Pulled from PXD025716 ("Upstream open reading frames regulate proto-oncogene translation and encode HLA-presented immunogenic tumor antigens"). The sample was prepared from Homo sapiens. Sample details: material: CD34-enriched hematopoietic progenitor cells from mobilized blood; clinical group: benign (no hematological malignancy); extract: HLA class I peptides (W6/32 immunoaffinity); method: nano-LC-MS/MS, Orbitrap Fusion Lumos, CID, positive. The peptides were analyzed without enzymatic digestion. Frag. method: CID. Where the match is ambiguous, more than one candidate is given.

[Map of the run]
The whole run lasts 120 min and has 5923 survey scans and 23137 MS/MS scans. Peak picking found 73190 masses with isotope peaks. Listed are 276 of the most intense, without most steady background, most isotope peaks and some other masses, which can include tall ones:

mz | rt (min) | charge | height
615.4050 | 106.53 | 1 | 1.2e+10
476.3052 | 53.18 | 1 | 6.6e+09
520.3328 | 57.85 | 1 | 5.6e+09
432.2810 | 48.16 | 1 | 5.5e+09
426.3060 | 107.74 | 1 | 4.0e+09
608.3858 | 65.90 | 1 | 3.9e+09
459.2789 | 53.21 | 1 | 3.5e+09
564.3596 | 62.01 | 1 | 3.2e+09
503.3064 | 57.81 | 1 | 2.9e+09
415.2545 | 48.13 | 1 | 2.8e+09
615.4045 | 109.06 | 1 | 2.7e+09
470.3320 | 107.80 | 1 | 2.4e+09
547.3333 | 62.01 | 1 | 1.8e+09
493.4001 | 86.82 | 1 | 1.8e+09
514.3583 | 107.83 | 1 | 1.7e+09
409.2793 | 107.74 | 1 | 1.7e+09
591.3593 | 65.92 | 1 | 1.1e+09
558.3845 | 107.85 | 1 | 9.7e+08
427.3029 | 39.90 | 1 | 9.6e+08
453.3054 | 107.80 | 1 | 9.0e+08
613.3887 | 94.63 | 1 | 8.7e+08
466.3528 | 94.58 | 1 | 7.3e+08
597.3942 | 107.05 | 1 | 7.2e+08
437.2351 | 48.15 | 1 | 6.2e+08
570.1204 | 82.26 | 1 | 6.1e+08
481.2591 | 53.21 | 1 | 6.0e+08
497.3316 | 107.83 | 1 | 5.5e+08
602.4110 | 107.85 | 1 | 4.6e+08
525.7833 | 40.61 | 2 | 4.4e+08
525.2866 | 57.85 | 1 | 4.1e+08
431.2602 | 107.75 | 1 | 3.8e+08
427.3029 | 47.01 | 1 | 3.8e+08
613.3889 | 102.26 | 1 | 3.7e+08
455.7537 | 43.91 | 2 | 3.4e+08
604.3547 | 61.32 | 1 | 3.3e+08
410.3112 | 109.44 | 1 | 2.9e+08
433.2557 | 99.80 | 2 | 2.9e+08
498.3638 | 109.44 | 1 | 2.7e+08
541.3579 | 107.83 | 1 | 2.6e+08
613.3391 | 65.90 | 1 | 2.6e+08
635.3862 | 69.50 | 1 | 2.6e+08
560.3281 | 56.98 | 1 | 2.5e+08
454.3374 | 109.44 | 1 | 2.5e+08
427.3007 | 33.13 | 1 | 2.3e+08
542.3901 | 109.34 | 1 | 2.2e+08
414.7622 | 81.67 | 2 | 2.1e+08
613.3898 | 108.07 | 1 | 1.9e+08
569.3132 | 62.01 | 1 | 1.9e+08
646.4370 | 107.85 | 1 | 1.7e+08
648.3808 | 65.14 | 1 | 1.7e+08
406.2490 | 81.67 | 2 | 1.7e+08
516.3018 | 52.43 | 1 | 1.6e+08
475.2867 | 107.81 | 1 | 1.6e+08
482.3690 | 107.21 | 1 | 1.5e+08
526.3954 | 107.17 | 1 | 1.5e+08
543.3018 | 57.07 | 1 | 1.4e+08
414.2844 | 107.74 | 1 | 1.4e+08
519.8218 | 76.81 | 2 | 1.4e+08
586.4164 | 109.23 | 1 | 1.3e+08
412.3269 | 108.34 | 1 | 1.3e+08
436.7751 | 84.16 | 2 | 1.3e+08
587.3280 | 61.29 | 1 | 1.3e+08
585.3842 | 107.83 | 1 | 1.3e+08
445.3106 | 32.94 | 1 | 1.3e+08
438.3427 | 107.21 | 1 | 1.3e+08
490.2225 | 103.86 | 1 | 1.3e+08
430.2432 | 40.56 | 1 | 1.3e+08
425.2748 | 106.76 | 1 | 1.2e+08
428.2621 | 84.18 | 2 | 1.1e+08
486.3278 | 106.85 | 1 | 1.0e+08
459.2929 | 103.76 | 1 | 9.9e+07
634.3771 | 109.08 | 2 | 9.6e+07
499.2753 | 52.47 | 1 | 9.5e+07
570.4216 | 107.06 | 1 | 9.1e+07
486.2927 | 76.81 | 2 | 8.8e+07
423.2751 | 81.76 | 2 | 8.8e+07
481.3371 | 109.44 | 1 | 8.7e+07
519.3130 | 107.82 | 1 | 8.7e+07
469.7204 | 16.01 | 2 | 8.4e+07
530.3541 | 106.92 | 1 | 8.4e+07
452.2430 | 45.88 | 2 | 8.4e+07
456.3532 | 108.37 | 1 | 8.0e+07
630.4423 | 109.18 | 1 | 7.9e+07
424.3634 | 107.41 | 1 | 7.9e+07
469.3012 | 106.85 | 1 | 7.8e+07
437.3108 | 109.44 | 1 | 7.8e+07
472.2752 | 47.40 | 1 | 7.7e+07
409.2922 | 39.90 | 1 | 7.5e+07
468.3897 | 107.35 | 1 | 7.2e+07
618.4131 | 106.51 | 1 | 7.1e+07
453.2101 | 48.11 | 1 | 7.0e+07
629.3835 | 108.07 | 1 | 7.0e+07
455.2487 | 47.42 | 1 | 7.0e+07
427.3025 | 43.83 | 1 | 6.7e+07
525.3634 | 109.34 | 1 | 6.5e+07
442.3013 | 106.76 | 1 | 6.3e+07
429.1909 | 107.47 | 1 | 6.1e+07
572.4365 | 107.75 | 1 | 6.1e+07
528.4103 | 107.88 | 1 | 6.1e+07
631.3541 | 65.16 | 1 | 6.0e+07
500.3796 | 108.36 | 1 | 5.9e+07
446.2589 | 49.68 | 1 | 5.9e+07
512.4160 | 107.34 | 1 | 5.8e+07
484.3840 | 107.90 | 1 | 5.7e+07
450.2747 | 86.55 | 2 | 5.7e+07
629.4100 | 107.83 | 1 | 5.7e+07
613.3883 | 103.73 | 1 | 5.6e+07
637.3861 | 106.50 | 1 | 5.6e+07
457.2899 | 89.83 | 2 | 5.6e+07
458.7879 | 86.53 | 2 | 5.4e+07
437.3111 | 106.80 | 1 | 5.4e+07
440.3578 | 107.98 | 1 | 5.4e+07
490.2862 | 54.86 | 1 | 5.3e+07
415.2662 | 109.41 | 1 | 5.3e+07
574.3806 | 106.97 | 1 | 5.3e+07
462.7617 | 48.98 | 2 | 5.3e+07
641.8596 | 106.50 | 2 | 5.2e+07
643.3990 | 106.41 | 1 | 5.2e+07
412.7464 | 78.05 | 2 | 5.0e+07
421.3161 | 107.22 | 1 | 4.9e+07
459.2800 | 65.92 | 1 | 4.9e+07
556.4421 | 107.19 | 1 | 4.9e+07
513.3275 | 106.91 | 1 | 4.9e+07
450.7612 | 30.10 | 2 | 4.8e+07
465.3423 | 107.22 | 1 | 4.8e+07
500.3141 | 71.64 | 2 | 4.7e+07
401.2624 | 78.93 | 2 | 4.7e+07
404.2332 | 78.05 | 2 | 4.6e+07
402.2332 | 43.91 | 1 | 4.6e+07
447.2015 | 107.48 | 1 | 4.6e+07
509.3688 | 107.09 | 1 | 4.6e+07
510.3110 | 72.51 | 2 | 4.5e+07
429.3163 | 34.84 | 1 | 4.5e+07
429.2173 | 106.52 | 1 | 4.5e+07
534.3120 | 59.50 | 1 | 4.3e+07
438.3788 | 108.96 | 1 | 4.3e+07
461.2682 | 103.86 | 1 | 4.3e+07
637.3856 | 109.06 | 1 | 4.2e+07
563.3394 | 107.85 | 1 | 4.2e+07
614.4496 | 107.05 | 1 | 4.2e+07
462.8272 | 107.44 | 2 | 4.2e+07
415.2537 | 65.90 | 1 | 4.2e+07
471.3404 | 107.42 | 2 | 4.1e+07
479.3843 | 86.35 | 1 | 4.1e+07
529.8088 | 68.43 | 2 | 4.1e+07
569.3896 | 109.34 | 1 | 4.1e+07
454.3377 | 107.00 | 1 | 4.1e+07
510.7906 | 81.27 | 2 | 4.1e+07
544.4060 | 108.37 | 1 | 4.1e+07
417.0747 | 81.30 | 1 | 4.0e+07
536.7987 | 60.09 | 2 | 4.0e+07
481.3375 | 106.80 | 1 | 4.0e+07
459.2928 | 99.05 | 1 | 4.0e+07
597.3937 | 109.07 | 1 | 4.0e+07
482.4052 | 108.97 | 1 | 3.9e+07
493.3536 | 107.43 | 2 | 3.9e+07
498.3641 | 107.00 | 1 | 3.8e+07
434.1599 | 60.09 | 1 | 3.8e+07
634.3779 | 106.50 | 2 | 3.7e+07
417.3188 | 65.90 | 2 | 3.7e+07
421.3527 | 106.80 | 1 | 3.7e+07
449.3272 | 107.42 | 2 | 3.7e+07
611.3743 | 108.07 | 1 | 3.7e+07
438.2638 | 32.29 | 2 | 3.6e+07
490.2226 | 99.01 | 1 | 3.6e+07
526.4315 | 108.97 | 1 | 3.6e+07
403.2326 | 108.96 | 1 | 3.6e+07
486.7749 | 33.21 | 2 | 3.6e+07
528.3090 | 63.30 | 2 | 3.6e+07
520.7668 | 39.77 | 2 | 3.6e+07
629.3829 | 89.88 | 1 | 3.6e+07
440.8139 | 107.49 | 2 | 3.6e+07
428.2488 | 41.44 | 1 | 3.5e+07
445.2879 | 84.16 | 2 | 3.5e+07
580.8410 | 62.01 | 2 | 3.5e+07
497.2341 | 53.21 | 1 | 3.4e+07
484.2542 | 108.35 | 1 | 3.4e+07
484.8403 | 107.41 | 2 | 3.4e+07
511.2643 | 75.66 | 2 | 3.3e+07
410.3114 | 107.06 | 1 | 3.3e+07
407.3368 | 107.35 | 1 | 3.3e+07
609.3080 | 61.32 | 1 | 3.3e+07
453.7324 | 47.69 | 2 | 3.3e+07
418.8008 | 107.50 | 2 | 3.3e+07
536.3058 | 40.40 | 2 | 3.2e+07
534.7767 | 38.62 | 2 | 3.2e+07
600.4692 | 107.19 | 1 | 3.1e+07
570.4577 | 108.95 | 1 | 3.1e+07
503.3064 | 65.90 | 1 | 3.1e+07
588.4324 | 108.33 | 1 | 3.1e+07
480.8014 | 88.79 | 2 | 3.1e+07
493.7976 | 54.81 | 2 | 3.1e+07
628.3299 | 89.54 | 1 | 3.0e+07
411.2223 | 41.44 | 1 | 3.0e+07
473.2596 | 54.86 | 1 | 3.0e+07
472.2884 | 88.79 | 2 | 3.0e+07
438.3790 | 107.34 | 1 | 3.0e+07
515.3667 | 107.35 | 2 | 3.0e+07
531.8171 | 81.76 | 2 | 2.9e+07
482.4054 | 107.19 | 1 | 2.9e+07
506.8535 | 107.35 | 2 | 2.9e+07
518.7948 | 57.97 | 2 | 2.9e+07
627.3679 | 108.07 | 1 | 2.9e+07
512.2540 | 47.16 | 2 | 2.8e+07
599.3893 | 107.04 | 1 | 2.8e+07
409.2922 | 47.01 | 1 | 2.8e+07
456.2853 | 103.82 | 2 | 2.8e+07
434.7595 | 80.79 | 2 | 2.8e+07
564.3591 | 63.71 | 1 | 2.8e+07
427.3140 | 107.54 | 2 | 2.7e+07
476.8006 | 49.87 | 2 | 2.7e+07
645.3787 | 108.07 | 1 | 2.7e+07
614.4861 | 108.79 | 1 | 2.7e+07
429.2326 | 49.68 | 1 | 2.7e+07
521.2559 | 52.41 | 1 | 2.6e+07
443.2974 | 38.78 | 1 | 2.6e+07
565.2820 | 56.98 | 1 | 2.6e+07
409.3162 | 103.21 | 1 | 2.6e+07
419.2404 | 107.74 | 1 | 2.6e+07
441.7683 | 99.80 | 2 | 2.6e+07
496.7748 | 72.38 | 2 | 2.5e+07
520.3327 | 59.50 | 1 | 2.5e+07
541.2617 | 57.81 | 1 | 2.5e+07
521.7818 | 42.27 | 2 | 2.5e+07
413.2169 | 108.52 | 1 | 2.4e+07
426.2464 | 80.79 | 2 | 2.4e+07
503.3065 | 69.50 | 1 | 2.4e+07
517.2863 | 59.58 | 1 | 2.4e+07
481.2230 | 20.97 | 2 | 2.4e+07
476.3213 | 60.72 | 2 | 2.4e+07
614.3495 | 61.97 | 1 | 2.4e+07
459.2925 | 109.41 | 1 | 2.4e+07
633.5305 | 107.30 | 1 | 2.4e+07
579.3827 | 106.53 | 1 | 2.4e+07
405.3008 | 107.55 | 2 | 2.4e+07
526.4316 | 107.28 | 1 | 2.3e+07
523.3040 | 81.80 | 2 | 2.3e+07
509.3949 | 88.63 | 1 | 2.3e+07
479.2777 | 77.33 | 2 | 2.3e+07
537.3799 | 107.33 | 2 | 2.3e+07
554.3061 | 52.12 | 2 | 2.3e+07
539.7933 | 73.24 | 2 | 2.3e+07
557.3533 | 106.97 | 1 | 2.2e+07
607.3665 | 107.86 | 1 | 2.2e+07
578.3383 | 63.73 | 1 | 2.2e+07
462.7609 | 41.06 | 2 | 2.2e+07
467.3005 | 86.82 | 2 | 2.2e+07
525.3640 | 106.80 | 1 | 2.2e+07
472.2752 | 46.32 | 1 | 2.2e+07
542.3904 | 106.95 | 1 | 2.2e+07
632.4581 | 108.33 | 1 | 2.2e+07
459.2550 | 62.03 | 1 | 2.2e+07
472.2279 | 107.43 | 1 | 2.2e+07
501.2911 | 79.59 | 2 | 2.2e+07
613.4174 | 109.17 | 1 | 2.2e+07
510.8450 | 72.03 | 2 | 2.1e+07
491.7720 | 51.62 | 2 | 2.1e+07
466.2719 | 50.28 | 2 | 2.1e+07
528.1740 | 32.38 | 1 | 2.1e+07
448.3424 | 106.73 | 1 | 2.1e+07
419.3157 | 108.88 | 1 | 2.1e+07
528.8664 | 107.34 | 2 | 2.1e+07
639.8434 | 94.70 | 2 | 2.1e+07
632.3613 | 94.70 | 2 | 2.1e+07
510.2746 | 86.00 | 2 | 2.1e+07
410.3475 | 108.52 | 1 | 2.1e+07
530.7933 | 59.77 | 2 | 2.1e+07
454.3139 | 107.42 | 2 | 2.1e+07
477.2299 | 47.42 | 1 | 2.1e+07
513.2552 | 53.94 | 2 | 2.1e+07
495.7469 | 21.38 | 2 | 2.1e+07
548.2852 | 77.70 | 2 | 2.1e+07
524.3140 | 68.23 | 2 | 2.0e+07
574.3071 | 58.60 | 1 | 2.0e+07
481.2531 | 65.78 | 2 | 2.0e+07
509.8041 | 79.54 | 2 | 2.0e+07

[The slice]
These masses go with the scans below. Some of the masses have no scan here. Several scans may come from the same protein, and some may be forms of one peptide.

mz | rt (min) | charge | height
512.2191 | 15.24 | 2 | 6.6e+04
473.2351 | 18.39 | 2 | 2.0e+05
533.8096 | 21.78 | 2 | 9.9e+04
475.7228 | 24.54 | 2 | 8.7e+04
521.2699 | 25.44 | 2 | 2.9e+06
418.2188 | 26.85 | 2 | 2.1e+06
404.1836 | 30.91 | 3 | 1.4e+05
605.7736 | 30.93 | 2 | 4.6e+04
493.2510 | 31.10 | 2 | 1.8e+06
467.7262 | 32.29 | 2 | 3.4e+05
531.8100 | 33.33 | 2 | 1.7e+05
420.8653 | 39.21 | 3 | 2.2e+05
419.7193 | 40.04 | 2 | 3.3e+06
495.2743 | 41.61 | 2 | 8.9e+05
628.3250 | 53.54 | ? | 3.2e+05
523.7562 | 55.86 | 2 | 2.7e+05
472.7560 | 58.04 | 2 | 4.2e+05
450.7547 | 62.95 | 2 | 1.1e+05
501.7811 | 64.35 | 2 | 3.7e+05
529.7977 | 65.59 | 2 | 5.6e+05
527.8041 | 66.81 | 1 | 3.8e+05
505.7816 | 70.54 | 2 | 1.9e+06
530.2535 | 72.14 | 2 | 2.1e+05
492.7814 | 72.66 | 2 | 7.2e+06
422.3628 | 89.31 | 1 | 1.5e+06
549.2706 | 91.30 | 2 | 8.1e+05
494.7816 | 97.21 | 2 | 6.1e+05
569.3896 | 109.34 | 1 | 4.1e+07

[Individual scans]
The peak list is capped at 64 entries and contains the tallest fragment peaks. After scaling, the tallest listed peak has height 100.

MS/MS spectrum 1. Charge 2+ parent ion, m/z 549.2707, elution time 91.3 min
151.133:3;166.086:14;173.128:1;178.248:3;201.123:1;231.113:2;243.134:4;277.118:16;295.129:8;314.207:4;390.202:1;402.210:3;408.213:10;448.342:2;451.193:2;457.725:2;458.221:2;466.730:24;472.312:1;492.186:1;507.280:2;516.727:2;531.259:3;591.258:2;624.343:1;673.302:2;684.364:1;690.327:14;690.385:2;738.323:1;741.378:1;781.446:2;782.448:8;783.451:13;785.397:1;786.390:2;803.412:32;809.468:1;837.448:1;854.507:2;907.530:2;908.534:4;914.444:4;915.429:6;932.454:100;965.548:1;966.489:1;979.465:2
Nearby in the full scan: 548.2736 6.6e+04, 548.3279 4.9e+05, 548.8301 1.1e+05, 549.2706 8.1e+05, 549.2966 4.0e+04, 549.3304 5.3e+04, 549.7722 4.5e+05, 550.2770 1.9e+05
Candidates, best first:
#1 QPMSFVLEF	0.99
Protein: Nucleosome assembly protein 1-like 4 (NAP1L4, Q99733) (or a close relative)
Matched peaks: {"932.45": "b8", "803.41": "b7", "277.12": "y2-18", "690.33": "b6", "166.09": "y1", "408.21": "y3", "295.13": "y2", "915.43": "b8-17", "914.44": "b8-18", "243.13": "int(LE)", "591.26": "b5", "507.28": "y4", "786.39": "b7-17", "673.30": "b6-17", "785.40": "b7-18", "390.20": "y3-18", "741.38": "y6"}

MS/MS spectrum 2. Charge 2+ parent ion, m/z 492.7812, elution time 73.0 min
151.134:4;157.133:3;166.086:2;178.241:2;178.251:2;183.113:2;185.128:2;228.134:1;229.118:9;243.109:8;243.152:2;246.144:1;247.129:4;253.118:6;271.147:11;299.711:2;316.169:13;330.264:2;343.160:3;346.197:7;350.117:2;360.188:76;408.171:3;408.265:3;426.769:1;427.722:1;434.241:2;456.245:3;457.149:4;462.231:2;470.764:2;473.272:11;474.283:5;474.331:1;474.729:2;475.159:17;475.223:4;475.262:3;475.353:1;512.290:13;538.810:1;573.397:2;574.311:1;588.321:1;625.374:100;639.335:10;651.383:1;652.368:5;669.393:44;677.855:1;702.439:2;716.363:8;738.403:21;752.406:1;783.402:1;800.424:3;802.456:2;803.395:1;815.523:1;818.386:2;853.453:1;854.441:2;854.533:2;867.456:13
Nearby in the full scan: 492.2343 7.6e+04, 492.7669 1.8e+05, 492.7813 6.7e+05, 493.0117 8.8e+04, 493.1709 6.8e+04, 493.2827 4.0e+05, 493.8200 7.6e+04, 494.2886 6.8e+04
Candidates, best first:
#1 ALMPVLNQV	0.99
Protein: Exosome complex component MTR3 (EXOSC6, Q5RKV6)
Matched peaks: {"625.37": "b6", "360.19": "y3", "669.39": "y6", "316.17": "b3", "512.29": "b5", "473.27": "y4", "229.12": "y2-17", "243.11": "int(NQ)", "652.37": "y6-17", "343.16": "y3-17", "157.13": "a2", "456.25": "y4-17", "185.13": "b2", "246.14": "y2", "783.40": "y7-17", "228.13": "y2-18"}
Likely co-fragmented peptide: ALPEDLVEV (2+, m/z 492.77): y2 247.13, y3 346.20, y5 574.31, b6 639.34, b7 738.40

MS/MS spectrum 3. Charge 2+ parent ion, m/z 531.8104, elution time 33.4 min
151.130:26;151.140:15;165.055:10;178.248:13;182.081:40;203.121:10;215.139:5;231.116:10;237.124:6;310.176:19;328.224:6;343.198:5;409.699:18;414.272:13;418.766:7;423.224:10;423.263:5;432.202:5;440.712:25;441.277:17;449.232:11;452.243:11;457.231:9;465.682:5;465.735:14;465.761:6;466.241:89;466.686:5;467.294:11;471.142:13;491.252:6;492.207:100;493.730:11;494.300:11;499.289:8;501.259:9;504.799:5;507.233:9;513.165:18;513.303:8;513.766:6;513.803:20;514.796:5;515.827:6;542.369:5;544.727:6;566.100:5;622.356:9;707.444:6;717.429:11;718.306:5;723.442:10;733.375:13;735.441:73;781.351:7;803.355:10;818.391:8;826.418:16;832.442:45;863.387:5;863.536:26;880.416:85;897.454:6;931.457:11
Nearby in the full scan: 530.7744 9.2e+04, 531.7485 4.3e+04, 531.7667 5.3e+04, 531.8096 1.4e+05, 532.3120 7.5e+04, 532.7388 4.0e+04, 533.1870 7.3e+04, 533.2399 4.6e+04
Candidates, best first:
#1 EPLTKAIKY	0.90
Protein: Dynactin subunit 1 (DCTN1, Q14203)
Matched peaks: {"735.44": "b7-18", "182.08": "y1", "863.54": "b8-18", "310.18": "y2", "441.28": "b8^2", "414.27": "int(LTKA)", "494.30": "y4", "467.29": "y8^2", "423.22": "b4-18", "723.44": "y6", "622.36": "b6-18", "418.77": "y7^2", "423.26": "y3"}

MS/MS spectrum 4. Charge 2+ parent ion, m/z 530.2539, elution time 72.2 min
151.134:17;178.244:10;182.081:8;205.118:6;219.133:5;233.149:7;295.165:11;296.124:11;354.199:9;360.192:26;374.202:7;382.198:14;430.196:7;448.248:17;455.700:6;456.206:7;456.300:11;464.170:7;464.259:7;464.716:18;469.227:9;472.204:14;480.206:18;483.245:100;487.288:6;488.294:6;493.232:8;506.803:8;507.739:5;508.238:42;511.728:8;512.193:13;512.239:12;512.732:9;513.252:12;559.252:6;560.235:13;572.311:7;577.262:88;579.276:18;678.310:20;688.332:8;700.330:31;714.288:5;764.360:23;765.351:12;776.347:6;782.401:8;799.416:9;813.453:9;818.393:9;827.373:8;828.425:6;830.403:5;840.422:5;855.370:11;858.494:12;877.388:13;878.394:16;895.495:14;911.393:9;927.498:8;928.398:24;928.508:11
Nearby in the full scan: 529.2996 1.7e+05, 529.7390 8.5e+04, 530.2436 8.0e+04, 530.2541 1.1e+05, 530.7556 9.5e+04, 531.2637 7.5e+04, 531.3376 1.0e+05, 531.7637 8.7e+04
Candidates, best first:
#1 TFDNVTSYL	0.95
Protein: tRNA (guanine-N(7)-)-methyltransferase non-catalytic subunit WDR4 (WDR4, P57081)
Matched peaks: {"483.25": "y4", "577.26": "b5", "928.40": "b8", "678.31": "b6", "382.20": "y3", "560.24": "b5-17", "765.35": "b7", "295.17": "y2", "430.20": "int(DNVT)", "559.25": "b5-18"}

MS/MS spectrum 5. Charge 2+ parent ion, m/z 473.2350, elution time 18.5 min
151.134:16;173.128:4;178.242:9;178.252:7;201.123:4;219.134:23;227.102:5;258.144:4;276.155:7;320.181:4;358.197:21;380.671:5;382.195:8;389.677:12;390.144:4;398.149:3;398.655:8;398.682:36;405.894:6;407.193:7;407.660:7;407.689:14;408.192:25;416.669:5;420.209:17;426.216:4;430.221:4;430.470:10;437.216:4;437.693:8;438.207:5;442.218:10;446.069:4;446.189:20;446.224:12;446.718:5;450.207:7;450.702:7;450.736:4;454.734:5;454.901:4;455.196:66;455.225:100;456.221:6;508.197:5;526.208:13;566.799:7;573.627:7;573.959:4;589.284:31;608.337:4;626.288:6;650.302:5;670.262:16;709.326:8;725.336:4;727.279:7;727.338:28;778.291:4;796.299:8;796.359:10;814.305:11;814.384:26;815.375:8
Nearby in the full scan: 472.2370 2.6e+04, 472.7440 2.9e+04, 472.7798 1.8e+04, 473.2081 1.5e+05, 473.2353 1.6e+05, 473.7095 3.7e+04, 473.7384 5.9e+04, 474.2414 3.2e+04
Candidates, best first:
#1 NHVSSTTSL	0.99
Protein: Atlastin-2 (ATL2, Q8NHH9)
Matched peaks: {"398.68": "b8-18^2", "727.34": "b7", "219.13": "y2", "407.69": "b8^2", "796.36": "b8-18", "709.33": "b7-18", "626.29": "b6", "438.21": "b4", "201.12": "y2-18", "320.18": "y3"}
Likely co-fragmented peptide: EHMQGSGSL (2+, m/z 473.21): y3 276.16, b3 398.15, y5 420.21, b4 526.21, b6 670.26, b7 727.28

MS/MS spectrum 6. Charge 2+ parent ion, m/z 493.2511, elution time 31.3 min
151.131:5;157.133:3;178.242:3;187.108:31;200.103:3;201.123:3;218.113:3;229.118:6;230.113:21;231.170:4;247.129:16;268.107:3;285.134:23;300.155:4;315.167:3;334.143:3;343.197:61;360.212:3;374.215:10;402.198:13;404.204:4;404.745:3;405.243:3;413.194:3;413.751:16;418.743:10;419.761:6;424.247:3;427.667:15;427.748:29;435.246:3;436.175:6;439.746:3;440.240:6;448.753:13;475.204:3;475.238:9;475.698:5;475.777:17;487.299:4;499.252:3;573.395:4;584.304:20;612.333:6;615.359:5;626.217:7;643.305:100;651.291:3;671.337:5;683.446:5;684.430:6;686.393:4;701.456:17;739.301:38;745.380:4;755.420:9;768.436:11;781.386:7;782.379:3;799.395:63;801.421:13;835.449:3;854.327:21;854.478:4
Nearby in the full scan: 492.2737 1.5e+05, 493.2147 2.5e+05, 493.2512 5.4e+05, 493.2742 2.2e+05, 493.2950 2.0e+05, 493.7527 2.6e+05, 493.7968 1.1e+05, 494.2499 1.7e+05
Candidates, best first:
#1 TQLPGSSQPA	0.99
Protein: Secretory carrier-associated membrane protein 2 (SCAMP2, O15127)
Matched peaks: {"643.31": "y7", "799.40": "b8", "343.20": "b3", "187.11": "y2", "230.11": "b2", "584.30": "b6", "402.20": "y4", "781.39": "b8-18", "671.34": "b7", "315.17": "y3"}

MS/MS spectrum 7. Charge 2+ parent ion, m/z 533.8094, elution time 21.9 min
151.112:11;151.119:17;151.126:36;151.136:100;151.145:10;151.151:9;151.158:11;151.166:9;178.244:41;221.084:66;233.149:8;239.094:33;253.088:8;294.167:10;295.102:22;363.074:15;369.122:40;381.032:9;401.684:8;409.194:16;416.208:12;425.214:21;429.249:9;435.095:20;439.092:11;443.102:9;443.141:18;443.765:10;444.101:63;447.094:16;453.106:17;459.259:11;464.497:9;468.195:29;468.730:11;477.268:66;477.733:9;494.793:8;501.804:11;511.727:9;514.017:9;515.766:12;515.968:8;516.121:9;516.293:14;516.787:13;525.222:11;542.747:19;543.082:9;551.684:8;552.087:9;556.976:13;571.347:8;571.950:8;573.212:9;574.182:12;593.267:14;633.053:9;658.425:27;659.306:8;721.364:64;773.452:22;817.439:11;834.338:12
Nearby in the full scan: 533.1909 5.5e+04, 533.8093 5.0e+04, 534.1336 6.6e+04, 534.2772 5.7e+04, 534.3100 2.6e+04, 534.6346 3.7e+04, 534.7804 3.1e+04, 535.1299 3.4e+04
Candidates, best first:
#1 HRDGRVITL	0.90
Protein: Mediator of RNA polymerase II transcription subunit 17 (MED17, Q9NVC6)
Matched peaks: {"658.43": "y6", "773.45": "y7", "409.19": "b3", "459.26": "b8-18^2", "817.44": "b7-17", "294.17": "b2", "233.15": "y2"}

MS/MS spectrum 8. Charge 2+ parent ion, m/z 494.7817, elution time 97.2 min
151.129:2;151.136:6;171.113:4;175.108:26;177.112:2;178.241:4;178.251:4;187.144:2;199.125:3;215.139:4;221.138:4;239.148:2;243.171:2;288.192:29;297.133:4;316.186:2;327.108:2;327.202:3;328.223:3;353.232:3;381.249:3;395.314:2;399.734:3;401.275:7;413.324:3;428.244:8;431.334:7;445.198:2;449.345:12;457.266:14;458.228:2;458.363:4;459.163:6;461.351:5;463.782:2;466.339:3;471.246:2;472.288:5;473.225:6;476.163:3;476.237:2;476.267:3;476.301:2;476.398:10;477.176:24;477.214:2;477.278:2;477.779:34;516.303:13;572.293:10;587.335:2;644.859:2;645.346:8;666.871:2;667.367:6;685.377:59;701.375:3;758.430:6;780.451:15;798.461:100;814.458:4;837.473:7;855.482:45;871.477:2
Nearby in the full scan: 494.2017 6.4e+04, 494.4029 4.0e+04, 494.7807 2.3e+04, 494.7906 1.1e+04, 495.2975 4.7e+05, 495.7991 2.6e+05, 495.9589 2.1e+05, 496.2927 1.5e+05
Candidates, best first: unassigned

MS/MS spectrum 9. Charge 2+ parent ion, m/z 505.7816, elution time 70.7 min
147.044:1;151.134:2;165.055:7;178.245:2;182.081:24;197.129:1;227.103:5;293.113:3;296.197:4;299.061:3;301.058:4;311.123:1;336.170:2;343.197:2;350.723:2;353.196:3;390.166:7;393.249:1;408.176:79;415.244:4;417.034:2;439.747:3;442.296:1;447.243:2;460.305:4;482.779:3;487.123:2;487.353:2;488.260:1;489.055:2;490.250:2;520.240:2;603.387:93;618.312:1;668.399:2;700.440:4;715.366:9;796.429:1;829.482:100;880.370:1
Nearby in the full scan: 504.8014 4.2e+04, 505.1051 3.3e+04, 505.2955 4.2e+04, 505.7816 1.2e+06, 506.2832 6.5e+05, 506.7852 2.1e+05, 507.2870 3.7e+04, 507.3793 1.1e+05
Candidates, best first:
#1 VPVPPLPEY	0.98
Protein: ATP synthase peripheral stalk subunit b, mitochondrial (ATP5PB, P24539)
Matched peaks: {"829.48": "b8", "603.39": "b6", "408.18": "y3", "182.08": "y1", "715.37": "y6", "390.17": "y3-18", "227.10": "int(PE)", "700.44": "b7", "296.20": "b3", "293.11": "y2-18", "618.31": "y5", "311.12": "y2", "796.43": "y7-18", "393.25": "b4", "197.13": "b2"}

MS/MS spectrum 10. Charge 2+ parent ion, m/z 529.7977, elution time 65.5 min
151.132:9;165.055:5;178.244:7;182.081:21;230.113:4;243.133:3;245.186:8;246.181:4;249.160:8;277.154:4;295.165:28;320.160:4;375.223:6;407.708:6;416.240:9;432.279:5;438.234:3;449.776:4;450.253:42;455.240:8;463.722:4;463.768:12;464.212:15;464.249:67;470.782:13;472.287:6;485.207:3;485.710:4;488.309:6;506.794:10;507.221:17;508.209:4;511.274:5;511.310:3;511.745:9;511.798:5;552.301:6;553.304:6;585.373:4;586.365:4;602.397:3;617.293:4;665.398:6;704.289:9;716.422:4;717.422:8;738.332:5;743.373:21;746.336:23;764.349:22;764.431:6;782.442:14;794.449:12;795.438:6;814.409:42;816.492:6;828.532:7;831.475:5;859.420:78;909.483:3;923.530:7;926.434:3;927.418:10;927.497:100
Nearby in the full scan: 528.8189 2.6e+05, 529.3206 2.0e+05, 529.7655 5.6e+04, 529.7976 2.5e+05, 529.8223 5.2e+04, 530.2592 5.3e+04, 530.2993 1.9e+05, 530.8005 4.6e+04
Candidates, best first:
#1 YLSHLEALL	0.98
Protein: Breakpoint cluster region protein (BCR, P11274)
Matched peaks: {"927.50": "b8", "464.25": "b8^2", "814.41": "b7", "743.37": "b6", "782.44": "y7", "455.24": "b8-18^2", "249.16": "a2", "245.19": "y2", "764.43": "y7-18", "407.71": "b7^2", "277.15": "b2", "909.48": "b8-18"}

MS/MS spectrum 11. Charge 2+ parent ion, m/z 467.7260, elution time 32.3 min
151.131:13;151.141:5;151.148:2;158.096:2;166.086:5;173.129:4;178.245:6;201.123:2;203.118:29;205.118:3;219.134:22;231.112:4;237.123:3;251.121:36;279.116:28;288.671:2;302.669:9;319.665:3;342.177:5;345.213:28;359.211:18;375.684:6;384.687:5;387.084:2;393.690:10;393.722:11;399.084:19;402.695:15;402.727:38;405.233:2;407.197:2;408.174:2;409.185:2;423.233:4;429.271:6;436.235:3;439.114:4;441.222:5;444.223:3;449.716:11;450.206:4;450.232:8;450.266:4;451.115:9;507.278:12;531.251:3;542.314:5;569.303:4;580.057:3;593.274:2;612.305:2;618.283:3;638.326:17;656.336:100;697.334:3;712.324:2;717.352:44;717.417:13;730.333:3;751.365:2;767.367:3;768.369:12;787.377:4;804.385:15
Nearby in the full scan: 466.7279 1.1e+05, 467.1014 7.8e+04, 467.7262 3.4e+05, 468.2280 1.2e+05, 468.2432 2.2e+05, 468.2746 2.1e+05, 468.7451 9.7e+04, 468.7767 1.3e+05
Candidates, best first:
#1 FMSQVHSV	0.99
Protein: Carabin (TBC1D10C, Q8IV04)
Matched peaks: {"656.34": "y6", "251.12": "a2", "279.12": "b2", "638.33": "y6-18", "342.18": "y3", "423.23": "y4-18", "787.38": "y7", "569.30": "y5", "730.33": "b6", "205.12": "y2", "319.67": "y6-18^2", "712.32": "b6-18", "409.19": "b7^2", "593.27": "b5"}
Likely co-fragmented peptide: DRSATSVSL (2+, m/z 468.24): y2 219.13, y4 405.23, b5 531.25, b6 618.28, b7 717.35, b8 804.39

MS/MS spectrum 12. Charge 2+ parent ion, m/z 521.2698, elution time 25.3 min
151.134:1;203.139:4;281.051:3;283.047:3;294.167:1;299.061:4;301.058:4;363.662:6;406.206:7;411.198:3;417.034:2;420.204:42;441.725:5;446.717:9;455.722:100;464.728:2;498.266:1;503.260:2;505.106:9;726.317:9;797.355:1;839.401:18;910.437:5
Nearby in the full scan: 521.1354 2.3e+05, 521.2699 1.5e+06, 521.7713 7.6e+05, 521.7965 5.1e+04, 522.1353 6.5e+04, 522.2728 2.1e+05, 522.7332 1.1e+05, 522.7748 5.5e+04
Candidates, best first:
#1 HRTDSEIAL	0.99
Protein: Coatomer subunit zeta-1 (COPZ1, P61923)
Matched peaks: {"455.72": "b8^2", "420.20": "b7^2", "839.40": "b7", "726.32": "b6", "446.72": "b8-18^2", "363.66": "b6^2", "910.44": "b8", "203.14": "y2", "411.20": "b7-18^2", "294.17": "b2"}

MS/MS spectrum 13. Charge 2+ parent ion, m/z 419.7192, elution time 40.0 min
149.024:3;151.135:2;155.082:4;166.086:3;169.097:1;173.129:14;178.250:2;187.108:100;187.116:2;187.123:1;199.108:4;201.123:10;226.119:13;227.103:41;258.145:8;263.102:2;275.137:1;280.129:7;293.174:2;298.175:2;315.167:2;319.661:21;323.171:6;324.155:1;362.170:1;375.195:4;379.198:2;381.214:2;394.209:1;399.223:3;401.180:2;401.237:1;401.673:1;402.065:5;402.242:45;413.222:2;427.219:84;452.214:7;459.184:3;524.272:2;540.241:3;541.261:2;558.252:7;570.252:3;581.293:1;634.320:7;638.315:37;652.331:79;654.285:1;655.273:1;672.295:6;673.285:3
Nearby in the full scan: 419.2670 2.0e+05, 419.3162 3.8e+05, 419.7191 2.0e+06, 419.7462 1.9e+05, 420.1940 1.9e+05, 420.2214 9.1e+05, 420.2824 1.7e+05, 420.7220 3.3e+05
Candidates, best first:
#1 SLPEPGAPA	0.99
Protein: PML-RARA-regulated adapter molecule 1 (PRAM1, Q96QH2)
Matched peaks: {"187.11": "y2", "427.22": "b4", "652.33": "b7", "227.10": "int(PE)", "638.32": "y7", "173.13": "a2", "226.12": "int(PGA)", "201.12": "b2", "258.15": "y3", "634.32": "b7-18", "452.21": "int(PEPGA)", "323.17": "int(PGAP)", "155.08": "int(PG)", "199.11": "int(PE-28)", "399.22": "a4", "524.27": "b5", "315.17": "y4", "298.18": "b3", "541.26": "y6", "581.29": "b6", "324.16": "int(PEP)", "169.10": "y2-18"}
Likely co-fragmented peptide: NTDGAVNF (2+, m/z 419.19): y1 166.09, y2 280.13, y3 379.20, b5 459.18, b6 558.25, b7 672.30

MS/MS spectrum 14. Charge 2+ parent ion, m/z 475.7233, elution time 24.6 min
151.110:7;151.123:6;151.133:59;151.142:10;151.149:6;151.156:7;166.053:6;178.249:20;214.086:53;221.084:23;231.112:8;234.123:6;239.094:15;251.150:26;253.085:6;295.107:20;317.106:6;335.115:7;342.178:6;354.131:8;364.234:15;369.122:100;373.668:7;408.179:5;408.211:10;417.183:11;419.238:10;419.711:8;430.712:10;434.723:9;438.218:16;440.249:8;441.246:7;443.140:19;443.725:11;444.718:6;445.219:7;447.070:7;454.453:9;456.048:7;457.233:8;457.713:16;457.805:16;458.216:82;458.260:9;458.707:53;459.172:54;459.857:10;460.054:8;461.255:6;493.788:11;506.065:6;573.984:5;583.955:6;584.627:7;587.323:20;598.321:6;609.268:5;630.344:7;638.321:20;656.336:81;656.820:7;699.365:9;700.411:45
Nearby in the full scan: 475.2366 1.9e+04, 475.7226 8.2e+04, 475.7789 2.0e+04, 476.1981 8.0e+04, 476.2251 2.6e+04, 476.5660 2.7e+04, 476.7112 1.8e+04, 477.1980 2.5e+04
Against scan 11, the neutral mass is about 15.99 Da heavier. Shared peaks include that scan's y3 and y6. Shifted by that mass, divided by the ion's charge: that scan's b2 to 295.11, b5 to 609.27, b7^2 to 417.18.
Candidates, best first:
#1 FM(ox)SQVHSV	0.99
Protein: Carabin (TBC1D10C, Q8IV04)
Matched peaks: {"656.34": "y6", "295.11": "b2", "638.32": "y6-18", "443.73": "parent-64^2", "417.18": "b7^2", "231.11": "b2-64", "373.67": "b6^2", "441.25": "y4", "342.18": "y3", "609.27": "b5", "408.18": "b7-18^2"}

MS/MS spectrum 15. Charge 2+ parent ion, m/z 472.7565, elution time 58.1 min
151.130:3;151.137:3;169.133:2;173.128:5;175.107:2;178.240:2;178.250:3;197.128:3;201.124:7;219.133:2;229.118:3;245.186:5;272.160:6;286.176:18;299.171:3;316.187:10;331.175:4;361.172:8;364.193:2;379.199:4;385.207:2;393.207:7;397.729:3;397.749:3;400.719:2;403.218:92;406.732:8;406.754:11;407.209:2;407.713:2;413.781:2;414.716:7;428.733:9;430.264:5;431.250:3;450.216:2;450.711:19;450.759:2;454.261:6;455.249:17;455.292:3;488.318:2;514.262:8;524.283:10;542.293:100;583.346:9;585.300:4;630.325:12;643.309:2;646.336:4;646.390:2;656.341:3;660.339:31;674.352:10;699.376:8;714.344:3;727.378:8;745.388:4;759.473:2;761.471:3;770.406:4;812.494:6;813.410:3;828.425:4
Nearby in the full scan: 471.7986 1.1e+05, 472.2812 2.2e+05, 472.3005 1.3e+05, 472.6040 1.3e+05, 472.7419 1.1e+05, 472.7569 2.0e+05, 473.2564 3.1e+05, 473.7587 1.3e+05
Candidates, best first:
#1 GLQSGVDIGV	0.40
#2 LGQTNEGLI	0.30
#3 something else	0.30
The evidence is split between these peptides.
Protein: Calponin-2 (CNN2, Q99439), if the peptide is right
Matched peaks (best match): {"542.29": "b6", "403.22": "y4", "524.28": "b6-18", "646.34": "y7", "770.41": "b8", "299.17": "b3", "175.11": "y2", "385.21": "y4-18"}
Likely co-fragmented peptide: TVAPFNPTV (2+, m/z 473.26): b2 201.12, y2 219.13, b3 272.16, y3 316.19, b6 630.33, y6 674.35, b7 727.38, y7 745.39, b8 828.43

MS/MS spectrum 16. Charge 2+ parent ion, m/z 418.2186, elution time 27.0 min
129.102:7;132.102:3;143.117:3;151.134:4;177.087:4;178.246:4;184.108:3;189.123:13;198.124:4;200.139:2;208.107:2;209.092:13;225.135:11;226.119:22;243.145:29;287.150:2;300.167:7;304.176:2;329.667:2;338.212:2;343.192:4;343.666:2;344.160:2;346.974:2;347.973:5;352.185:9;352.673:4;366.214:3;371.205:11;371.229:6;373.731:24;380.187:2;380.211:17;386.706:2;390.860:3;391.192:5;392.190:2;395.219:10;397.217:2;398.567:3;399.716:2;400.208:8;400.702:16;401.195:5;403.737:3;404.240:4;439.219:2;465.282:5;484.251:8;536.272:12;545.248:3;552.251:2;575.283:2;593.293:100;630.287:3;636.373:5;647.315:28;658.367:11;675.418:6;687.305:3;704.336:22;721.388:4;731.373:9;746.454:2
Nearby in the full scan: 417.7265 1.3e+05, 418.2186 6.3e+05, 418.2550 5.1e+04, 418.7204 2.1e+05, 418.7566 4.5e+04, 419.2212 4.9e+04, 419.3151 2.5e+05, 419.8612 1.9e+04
Candidates, best first:
#1 NKGPSYGL	0.99
Protein: Calponin-2 (CNN2, Q99439) (or a close relative)
Matched peaks: {"593.29": "y6", "243.15": "b2", "647.32": "b6", "704.34": "b7", "226.12": "b2-17", "189.12": "y2", "536.27": "y5", "225.14": "b2-18", "352.19": "y3", "484.25": "b5", "300.17": "b3", "721.39": "y7", "352.67": "b7^2", "630.29": "b6-17", "132.10": "y1", "687.31": "b7-17", "344.16": "b7-17^2", "439.22": "y4", "575.28": "y6-18", "343.67": "b7-18^2", "397.22": "b4"}

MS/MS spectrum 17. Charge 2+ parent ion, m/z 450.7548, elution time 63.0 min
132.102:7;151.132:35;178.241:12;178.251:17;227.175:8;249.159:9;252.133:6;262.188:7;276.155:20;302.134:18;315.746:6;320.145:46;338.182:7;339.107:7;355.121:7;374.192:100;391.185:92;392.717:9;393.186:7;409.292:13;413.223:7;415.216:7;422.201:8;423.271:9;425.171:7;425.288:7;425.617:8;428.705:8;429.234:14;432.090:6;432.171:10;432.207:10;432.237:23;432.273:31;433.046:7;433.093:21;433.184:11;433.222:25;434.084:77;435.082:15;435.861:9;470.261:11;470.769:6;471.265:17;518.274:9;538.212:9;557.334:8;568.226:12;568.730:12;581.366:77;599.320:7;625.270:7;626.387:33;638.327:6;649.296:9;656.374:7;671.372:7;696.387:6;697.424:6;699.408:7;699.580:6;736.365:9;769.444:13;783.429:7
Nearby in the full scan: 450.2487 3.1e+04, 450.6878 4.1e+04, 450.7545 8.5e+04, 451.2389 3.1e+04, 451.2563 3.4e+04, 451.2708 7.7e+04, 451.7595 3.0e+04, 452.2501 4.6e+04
Candidates, best first:
#1 LLGPSISDV	0.50
#2 LLGPSIDSV	0.05
#3 something else	0.45
The evidence is split between these peptides.
Matched peaks (best match): {"581.37": "b6", "320.15": "y3", "302.13": "y3-18", "227.18": "b2", "415.22": "y4-18", "783.43": "b8"}

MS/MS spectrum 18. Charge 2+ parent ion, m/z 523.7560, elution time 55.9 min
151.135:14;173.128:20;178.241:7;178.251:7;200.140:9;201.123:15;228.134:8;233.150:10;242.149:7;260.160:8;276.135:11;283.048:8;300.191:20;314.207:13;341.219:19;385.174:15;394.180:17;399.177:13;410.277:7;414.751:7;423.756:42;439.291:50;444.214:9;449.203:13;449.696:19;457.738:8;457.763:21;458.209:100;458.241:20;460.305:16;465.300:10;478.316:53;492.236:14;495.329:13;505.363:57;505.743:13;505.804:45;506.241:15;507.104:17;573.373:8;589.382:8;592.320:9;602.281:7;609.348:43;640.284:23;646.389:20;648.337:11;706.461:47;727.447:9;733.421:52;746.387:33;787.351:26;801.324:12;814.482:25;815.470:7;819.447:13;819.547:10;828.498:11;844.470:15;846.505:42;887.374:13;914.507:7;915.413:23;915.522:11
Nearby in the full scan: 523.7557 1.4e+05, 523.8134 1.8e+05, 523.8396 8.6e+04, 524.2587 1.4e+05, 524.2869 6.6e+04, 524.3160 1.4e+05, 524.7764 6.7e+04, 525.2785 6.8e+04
Candidates, best first:
#1 NHFPGSFQI	0.99
Protein: Tubulin monoglutamylase TTLL4 (TTLL4, Q14679)
Matched peaks: {"458.21": "b8^2", "787.35": "b7", "640.28": "b6", "915.41": "b8", "449.70": "b8-17^2", "394.18": "b7^2", "385.17": "b7-18^2", "449.20": "b8-18^2", "399.18": "b3", "648.34": "y6", "260.16": "y2", "242.15": "y2-18"}
Likely co-fragmented peptide: SLLSGRISTL (2+, m/z 523.81): b2 201.12, y2 233.15, b3 314.21, y6 646.39, b7 727.45, y7 733.42, b8 814.48, y8 846.51, b9 915.52

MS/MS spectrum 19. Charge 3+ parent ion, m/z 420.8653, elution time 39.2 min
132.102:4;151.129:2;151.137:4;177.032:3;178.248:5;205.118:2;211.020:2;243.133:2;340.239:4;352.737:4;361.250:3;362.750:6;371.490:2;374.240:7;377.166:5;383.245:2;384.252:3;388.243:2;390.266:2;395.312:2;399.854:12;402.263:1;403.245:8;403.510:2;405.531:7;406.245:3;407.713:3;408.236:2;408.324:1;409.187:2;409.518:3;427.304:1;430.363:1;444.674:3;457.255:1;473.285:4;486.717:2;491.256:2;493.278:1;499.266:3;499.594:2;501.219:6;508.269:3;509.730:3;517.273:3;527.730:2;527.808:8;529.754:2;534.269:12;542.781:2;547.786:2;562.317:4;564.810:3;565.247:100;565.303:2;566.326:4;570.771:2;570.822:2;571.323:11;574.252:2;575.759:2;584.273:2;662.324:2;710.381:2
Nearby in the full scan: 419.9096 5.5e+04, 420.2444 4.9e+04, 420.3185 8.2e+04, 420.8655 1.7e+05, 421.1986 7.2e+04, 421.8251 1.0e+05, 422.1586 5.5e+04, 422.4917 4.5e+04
Candidates, best first: unknown

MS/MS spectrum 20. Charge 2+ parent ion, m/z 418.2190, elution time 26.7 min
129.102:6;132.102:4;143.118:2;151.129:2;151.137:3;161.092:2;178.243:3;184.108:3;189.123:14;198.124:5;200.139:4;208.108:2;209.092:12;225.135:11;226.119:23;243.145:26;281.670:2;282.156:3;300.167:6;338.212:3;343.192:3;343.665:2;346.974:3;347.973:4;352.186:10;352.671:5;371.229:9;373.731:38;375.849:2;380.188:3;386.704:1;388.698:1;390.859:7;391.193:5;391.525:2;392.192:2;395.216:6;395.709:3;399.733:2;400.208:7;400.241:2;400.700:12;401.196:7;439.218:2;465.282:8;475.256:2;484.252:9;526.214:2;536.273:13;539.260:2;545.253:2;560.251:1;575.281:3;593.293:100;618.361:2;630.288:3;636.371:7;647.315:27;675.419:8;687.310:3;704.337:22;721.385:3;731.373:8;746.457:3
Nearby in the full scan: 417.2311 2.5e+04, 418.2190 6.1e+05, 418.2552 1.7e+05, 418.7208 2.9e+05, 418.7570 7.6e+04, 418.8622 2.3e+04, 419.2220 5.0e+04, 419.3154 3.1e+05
The same precursor as scan 16 and at about the same time. The peaks in common include that scan's b7^2, y1, y2, y3, y4, y5, y6 and y7.
Candidates, best first:
#1 NKGPSYGL	0.99
Protein: Calponin-2 (CNN2, Q99439) (or a close relative)
Matched peaks: {"593.29": "y6", "647.32": "b6", "243.15": "b2", "226.12": "b2-17", "704.34": "b7", "189.12": "y2", "536.27": "y5", "225.14": "b2-18", "352.19": "y3", "484.25": "b5", "300.17": "b3", "352.67": "b7^2", "132.10": "y1", "282.16": "b3-18", "721.39": "y7", "687.31": "b7-17", "575.28": "y6-18", "630.29": "b6-17", "439.22": "y4", "343.67": "b7-18^2"}

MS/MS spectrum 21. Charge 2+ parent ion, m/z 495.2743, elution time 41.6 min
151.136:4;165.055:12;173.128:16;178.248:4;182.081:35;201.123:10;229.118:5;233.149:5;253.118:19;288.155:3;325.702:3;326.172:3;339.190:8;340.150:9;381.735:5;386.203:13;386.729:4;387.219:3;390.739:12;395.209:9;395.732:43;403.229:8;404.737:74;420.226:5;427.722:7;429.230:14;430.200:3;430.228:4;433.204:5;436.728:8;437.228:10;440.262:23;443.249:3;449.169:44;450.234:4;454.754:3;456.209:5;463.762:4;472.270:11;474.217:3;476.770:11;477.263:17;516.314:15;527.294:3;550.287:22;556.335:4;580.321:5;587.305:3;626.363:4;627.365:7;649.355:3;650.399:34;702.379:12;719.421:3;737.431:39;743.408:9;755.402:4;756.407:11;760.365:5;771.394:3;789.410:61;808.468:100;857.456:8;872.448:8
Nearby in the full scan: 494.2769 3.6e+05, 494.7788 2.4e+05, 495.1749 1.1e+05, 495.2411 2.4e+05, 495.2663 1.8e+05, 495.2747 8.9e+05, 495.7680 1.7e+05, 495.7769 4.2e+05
Candidates, best first:
#1 SPRVPLSAY	0.99
Protein: Serine/arginine repetitive matrix protein 2 (SRRM2, Q9UQ35)
Matched peaks: {"808.47": "b8", "404.74": "b8^2", "395.73": "b8-18^2", "737.43": "b7", "182.08": "y1", "650.40": "b6", "440.26": "b4", "550.29": "y5", "253.12": "y2", "340.15": "y3", "403.23": "y7^2", "443.25": "y8-17^2", "325.70": "b6^2", "649.36": "y6", "719.42": "b7-18"}
Likely co-fragmented peptide: SLSGELREV (2+, m/z 495.27): b2 201.12, b3 288.16, b5 474.22, y4 516.31, b6 587.31, y6 702.38, b7 743.41, y7 789.41, b8 872.45

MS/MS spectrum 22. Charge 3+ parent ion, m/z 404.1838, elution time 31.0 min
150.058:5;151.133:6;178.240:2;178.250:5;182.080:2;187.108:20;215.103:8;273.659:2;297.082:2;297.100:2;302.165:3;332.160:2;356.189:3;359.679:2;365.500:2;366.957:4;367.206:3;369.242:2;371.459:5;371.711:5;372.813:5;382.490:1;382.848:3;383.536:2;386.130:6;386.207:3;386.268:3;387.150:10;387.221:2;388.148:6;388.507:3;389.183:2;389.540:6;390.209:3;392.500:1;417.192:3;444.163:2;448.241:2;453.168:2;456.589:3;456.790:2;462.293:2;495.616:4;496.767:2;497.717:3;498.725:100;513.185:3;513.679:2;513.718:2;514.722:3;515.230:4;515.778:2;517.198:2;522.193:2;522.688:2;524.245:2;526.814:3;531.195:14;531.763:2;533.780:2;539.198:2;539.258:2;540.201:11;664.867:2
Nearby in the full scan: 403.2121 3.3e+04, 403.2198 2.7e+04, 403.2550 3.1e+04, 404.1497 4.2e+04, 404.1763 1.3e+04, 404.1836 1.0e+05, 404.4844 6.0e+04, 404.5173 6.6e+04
Candidates, best first:
#1 DVYDDGKHVY	0.99
Protein: Ribosomal protein S6 kinase alpha-1 (RPS6KA1, Q15418)
Matched peaks: {"498.73": "y8^2", "187.11": "a2", "215.10": "b2", "515.23": "b9^2", "417.19": "y7^2", "302.17": "y5^2", "539.26": "y9-18^2", "359.68": "y6^2", "273.66": "y4^2", "182.08": "y1"}

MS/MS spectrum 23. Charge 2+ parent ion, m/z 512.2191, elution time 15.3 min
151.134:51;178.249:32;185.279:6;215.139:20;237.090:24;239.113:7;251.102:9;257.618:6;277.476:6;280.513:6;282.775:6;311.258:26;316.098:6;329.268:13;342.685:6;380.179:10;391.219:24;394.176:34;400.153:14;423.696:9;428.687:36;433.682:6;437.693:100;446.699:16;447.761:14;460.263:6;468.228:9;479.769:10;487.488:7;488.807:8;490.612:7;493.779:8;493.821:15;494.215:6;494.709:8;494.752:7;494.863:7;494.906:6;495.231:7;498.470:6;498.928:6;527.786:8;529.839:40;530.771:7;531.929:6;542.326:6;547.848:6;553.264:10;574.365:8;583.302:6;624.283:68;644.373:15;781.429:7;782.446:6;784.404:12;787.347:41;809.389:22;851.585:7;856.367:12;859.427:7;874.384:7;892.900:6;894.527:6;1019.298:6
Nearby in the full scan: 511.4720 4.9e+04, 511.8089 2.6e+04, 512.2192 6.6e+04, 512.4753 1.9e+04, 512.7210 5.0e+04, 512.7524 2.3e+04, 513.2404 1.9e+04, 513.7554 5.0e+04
Candidates, best first:
#1 HRGSADYSM	0.90
Protein: Transducin-like enhancer protein 3 (TLE3, Q04726)
Matched peaks: {"437.69": "b8^2", "624.28": "b6", "787.35": "b7", "428.69": "b8-18^2", "394.18": "b7^2", "237.09": "y2", "400.15": "y3", "856.37": "b8-18", "874.38": "b8"}

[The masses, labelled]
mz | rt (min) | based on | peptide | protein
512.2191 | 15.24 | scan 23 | HRGSADYSM | TLE3
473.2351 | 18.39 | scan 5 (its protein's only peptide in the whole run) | NHVSSTTSL | ATL2 (rests on one peptide)
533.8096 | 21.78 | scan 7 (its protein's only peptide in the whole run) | HRDGRVITL | MED17 (rests on one peptide)
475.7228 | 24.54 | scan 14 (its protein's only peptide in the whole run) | FM(ox)SQVHSV | TBC1D10C (rests on one peptide)
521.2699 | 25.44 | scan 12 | HRTDSEIAL | COPZ1
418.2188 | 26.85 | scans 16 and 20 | NKGPSYGL | CNN2 (or a close relative)
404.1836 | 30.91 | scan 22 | DVYDDGKHVY | RPS6KA1
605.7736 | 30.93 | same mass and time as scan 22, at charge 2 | DVYDDGKHVY | RPS6KA1
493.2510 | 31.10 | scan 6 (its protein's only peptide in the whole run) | TQLPGSSQPA | SCAMP2 (rests on one peptide)
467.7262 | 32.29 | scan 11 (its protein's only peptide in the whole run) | FMSQVHSV | TBC1D10C (rests on one peptide)
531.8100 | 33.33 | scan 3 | EPLTKAIKY | DCTN1
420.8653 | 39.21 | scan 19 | unknown | -
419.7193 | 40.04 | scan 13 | SLPEPGAPA | PRAM1
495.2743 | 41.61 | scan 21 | SPRVPLSAY | SRRM2
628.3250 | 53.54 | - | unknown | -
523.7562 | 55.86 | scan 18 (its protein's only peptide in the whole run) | NHFPGSFQI | TTLL4 (rests on one peptide)
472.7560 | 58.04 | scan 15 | GLQSGVDIGV (only a guess) | CNN2, if the peptide is right
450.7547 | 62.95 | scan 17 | LLGPSISDV (uncertain) | -
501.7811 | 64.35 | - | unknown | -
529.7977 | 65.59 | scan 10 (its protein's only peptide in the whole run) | YLSHLEALL | BCR (rests on one peptide)
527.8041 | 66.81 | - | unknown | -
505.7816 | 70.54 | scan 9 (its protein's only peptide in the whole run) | VPVPPLPEY | ATP5PB (rests on one peptide)
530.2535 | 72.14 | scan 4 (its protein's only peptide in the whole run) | TFDNVTSYL | WDR4 (rests on one peptide)
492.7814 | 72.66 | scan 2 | ALMPVLNQV | EXOSC6
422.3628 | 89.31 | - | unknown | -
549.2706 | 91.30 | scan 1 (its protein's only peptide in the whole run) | QPMSFVLEF | NAP1L4 (or a close relative) (rests on one peptide)
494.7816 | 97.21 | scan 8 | unknown | -
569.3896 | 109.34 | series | probably a PEG-type polymer or detergent, in a series 44.026 Da apart in neutral mass | -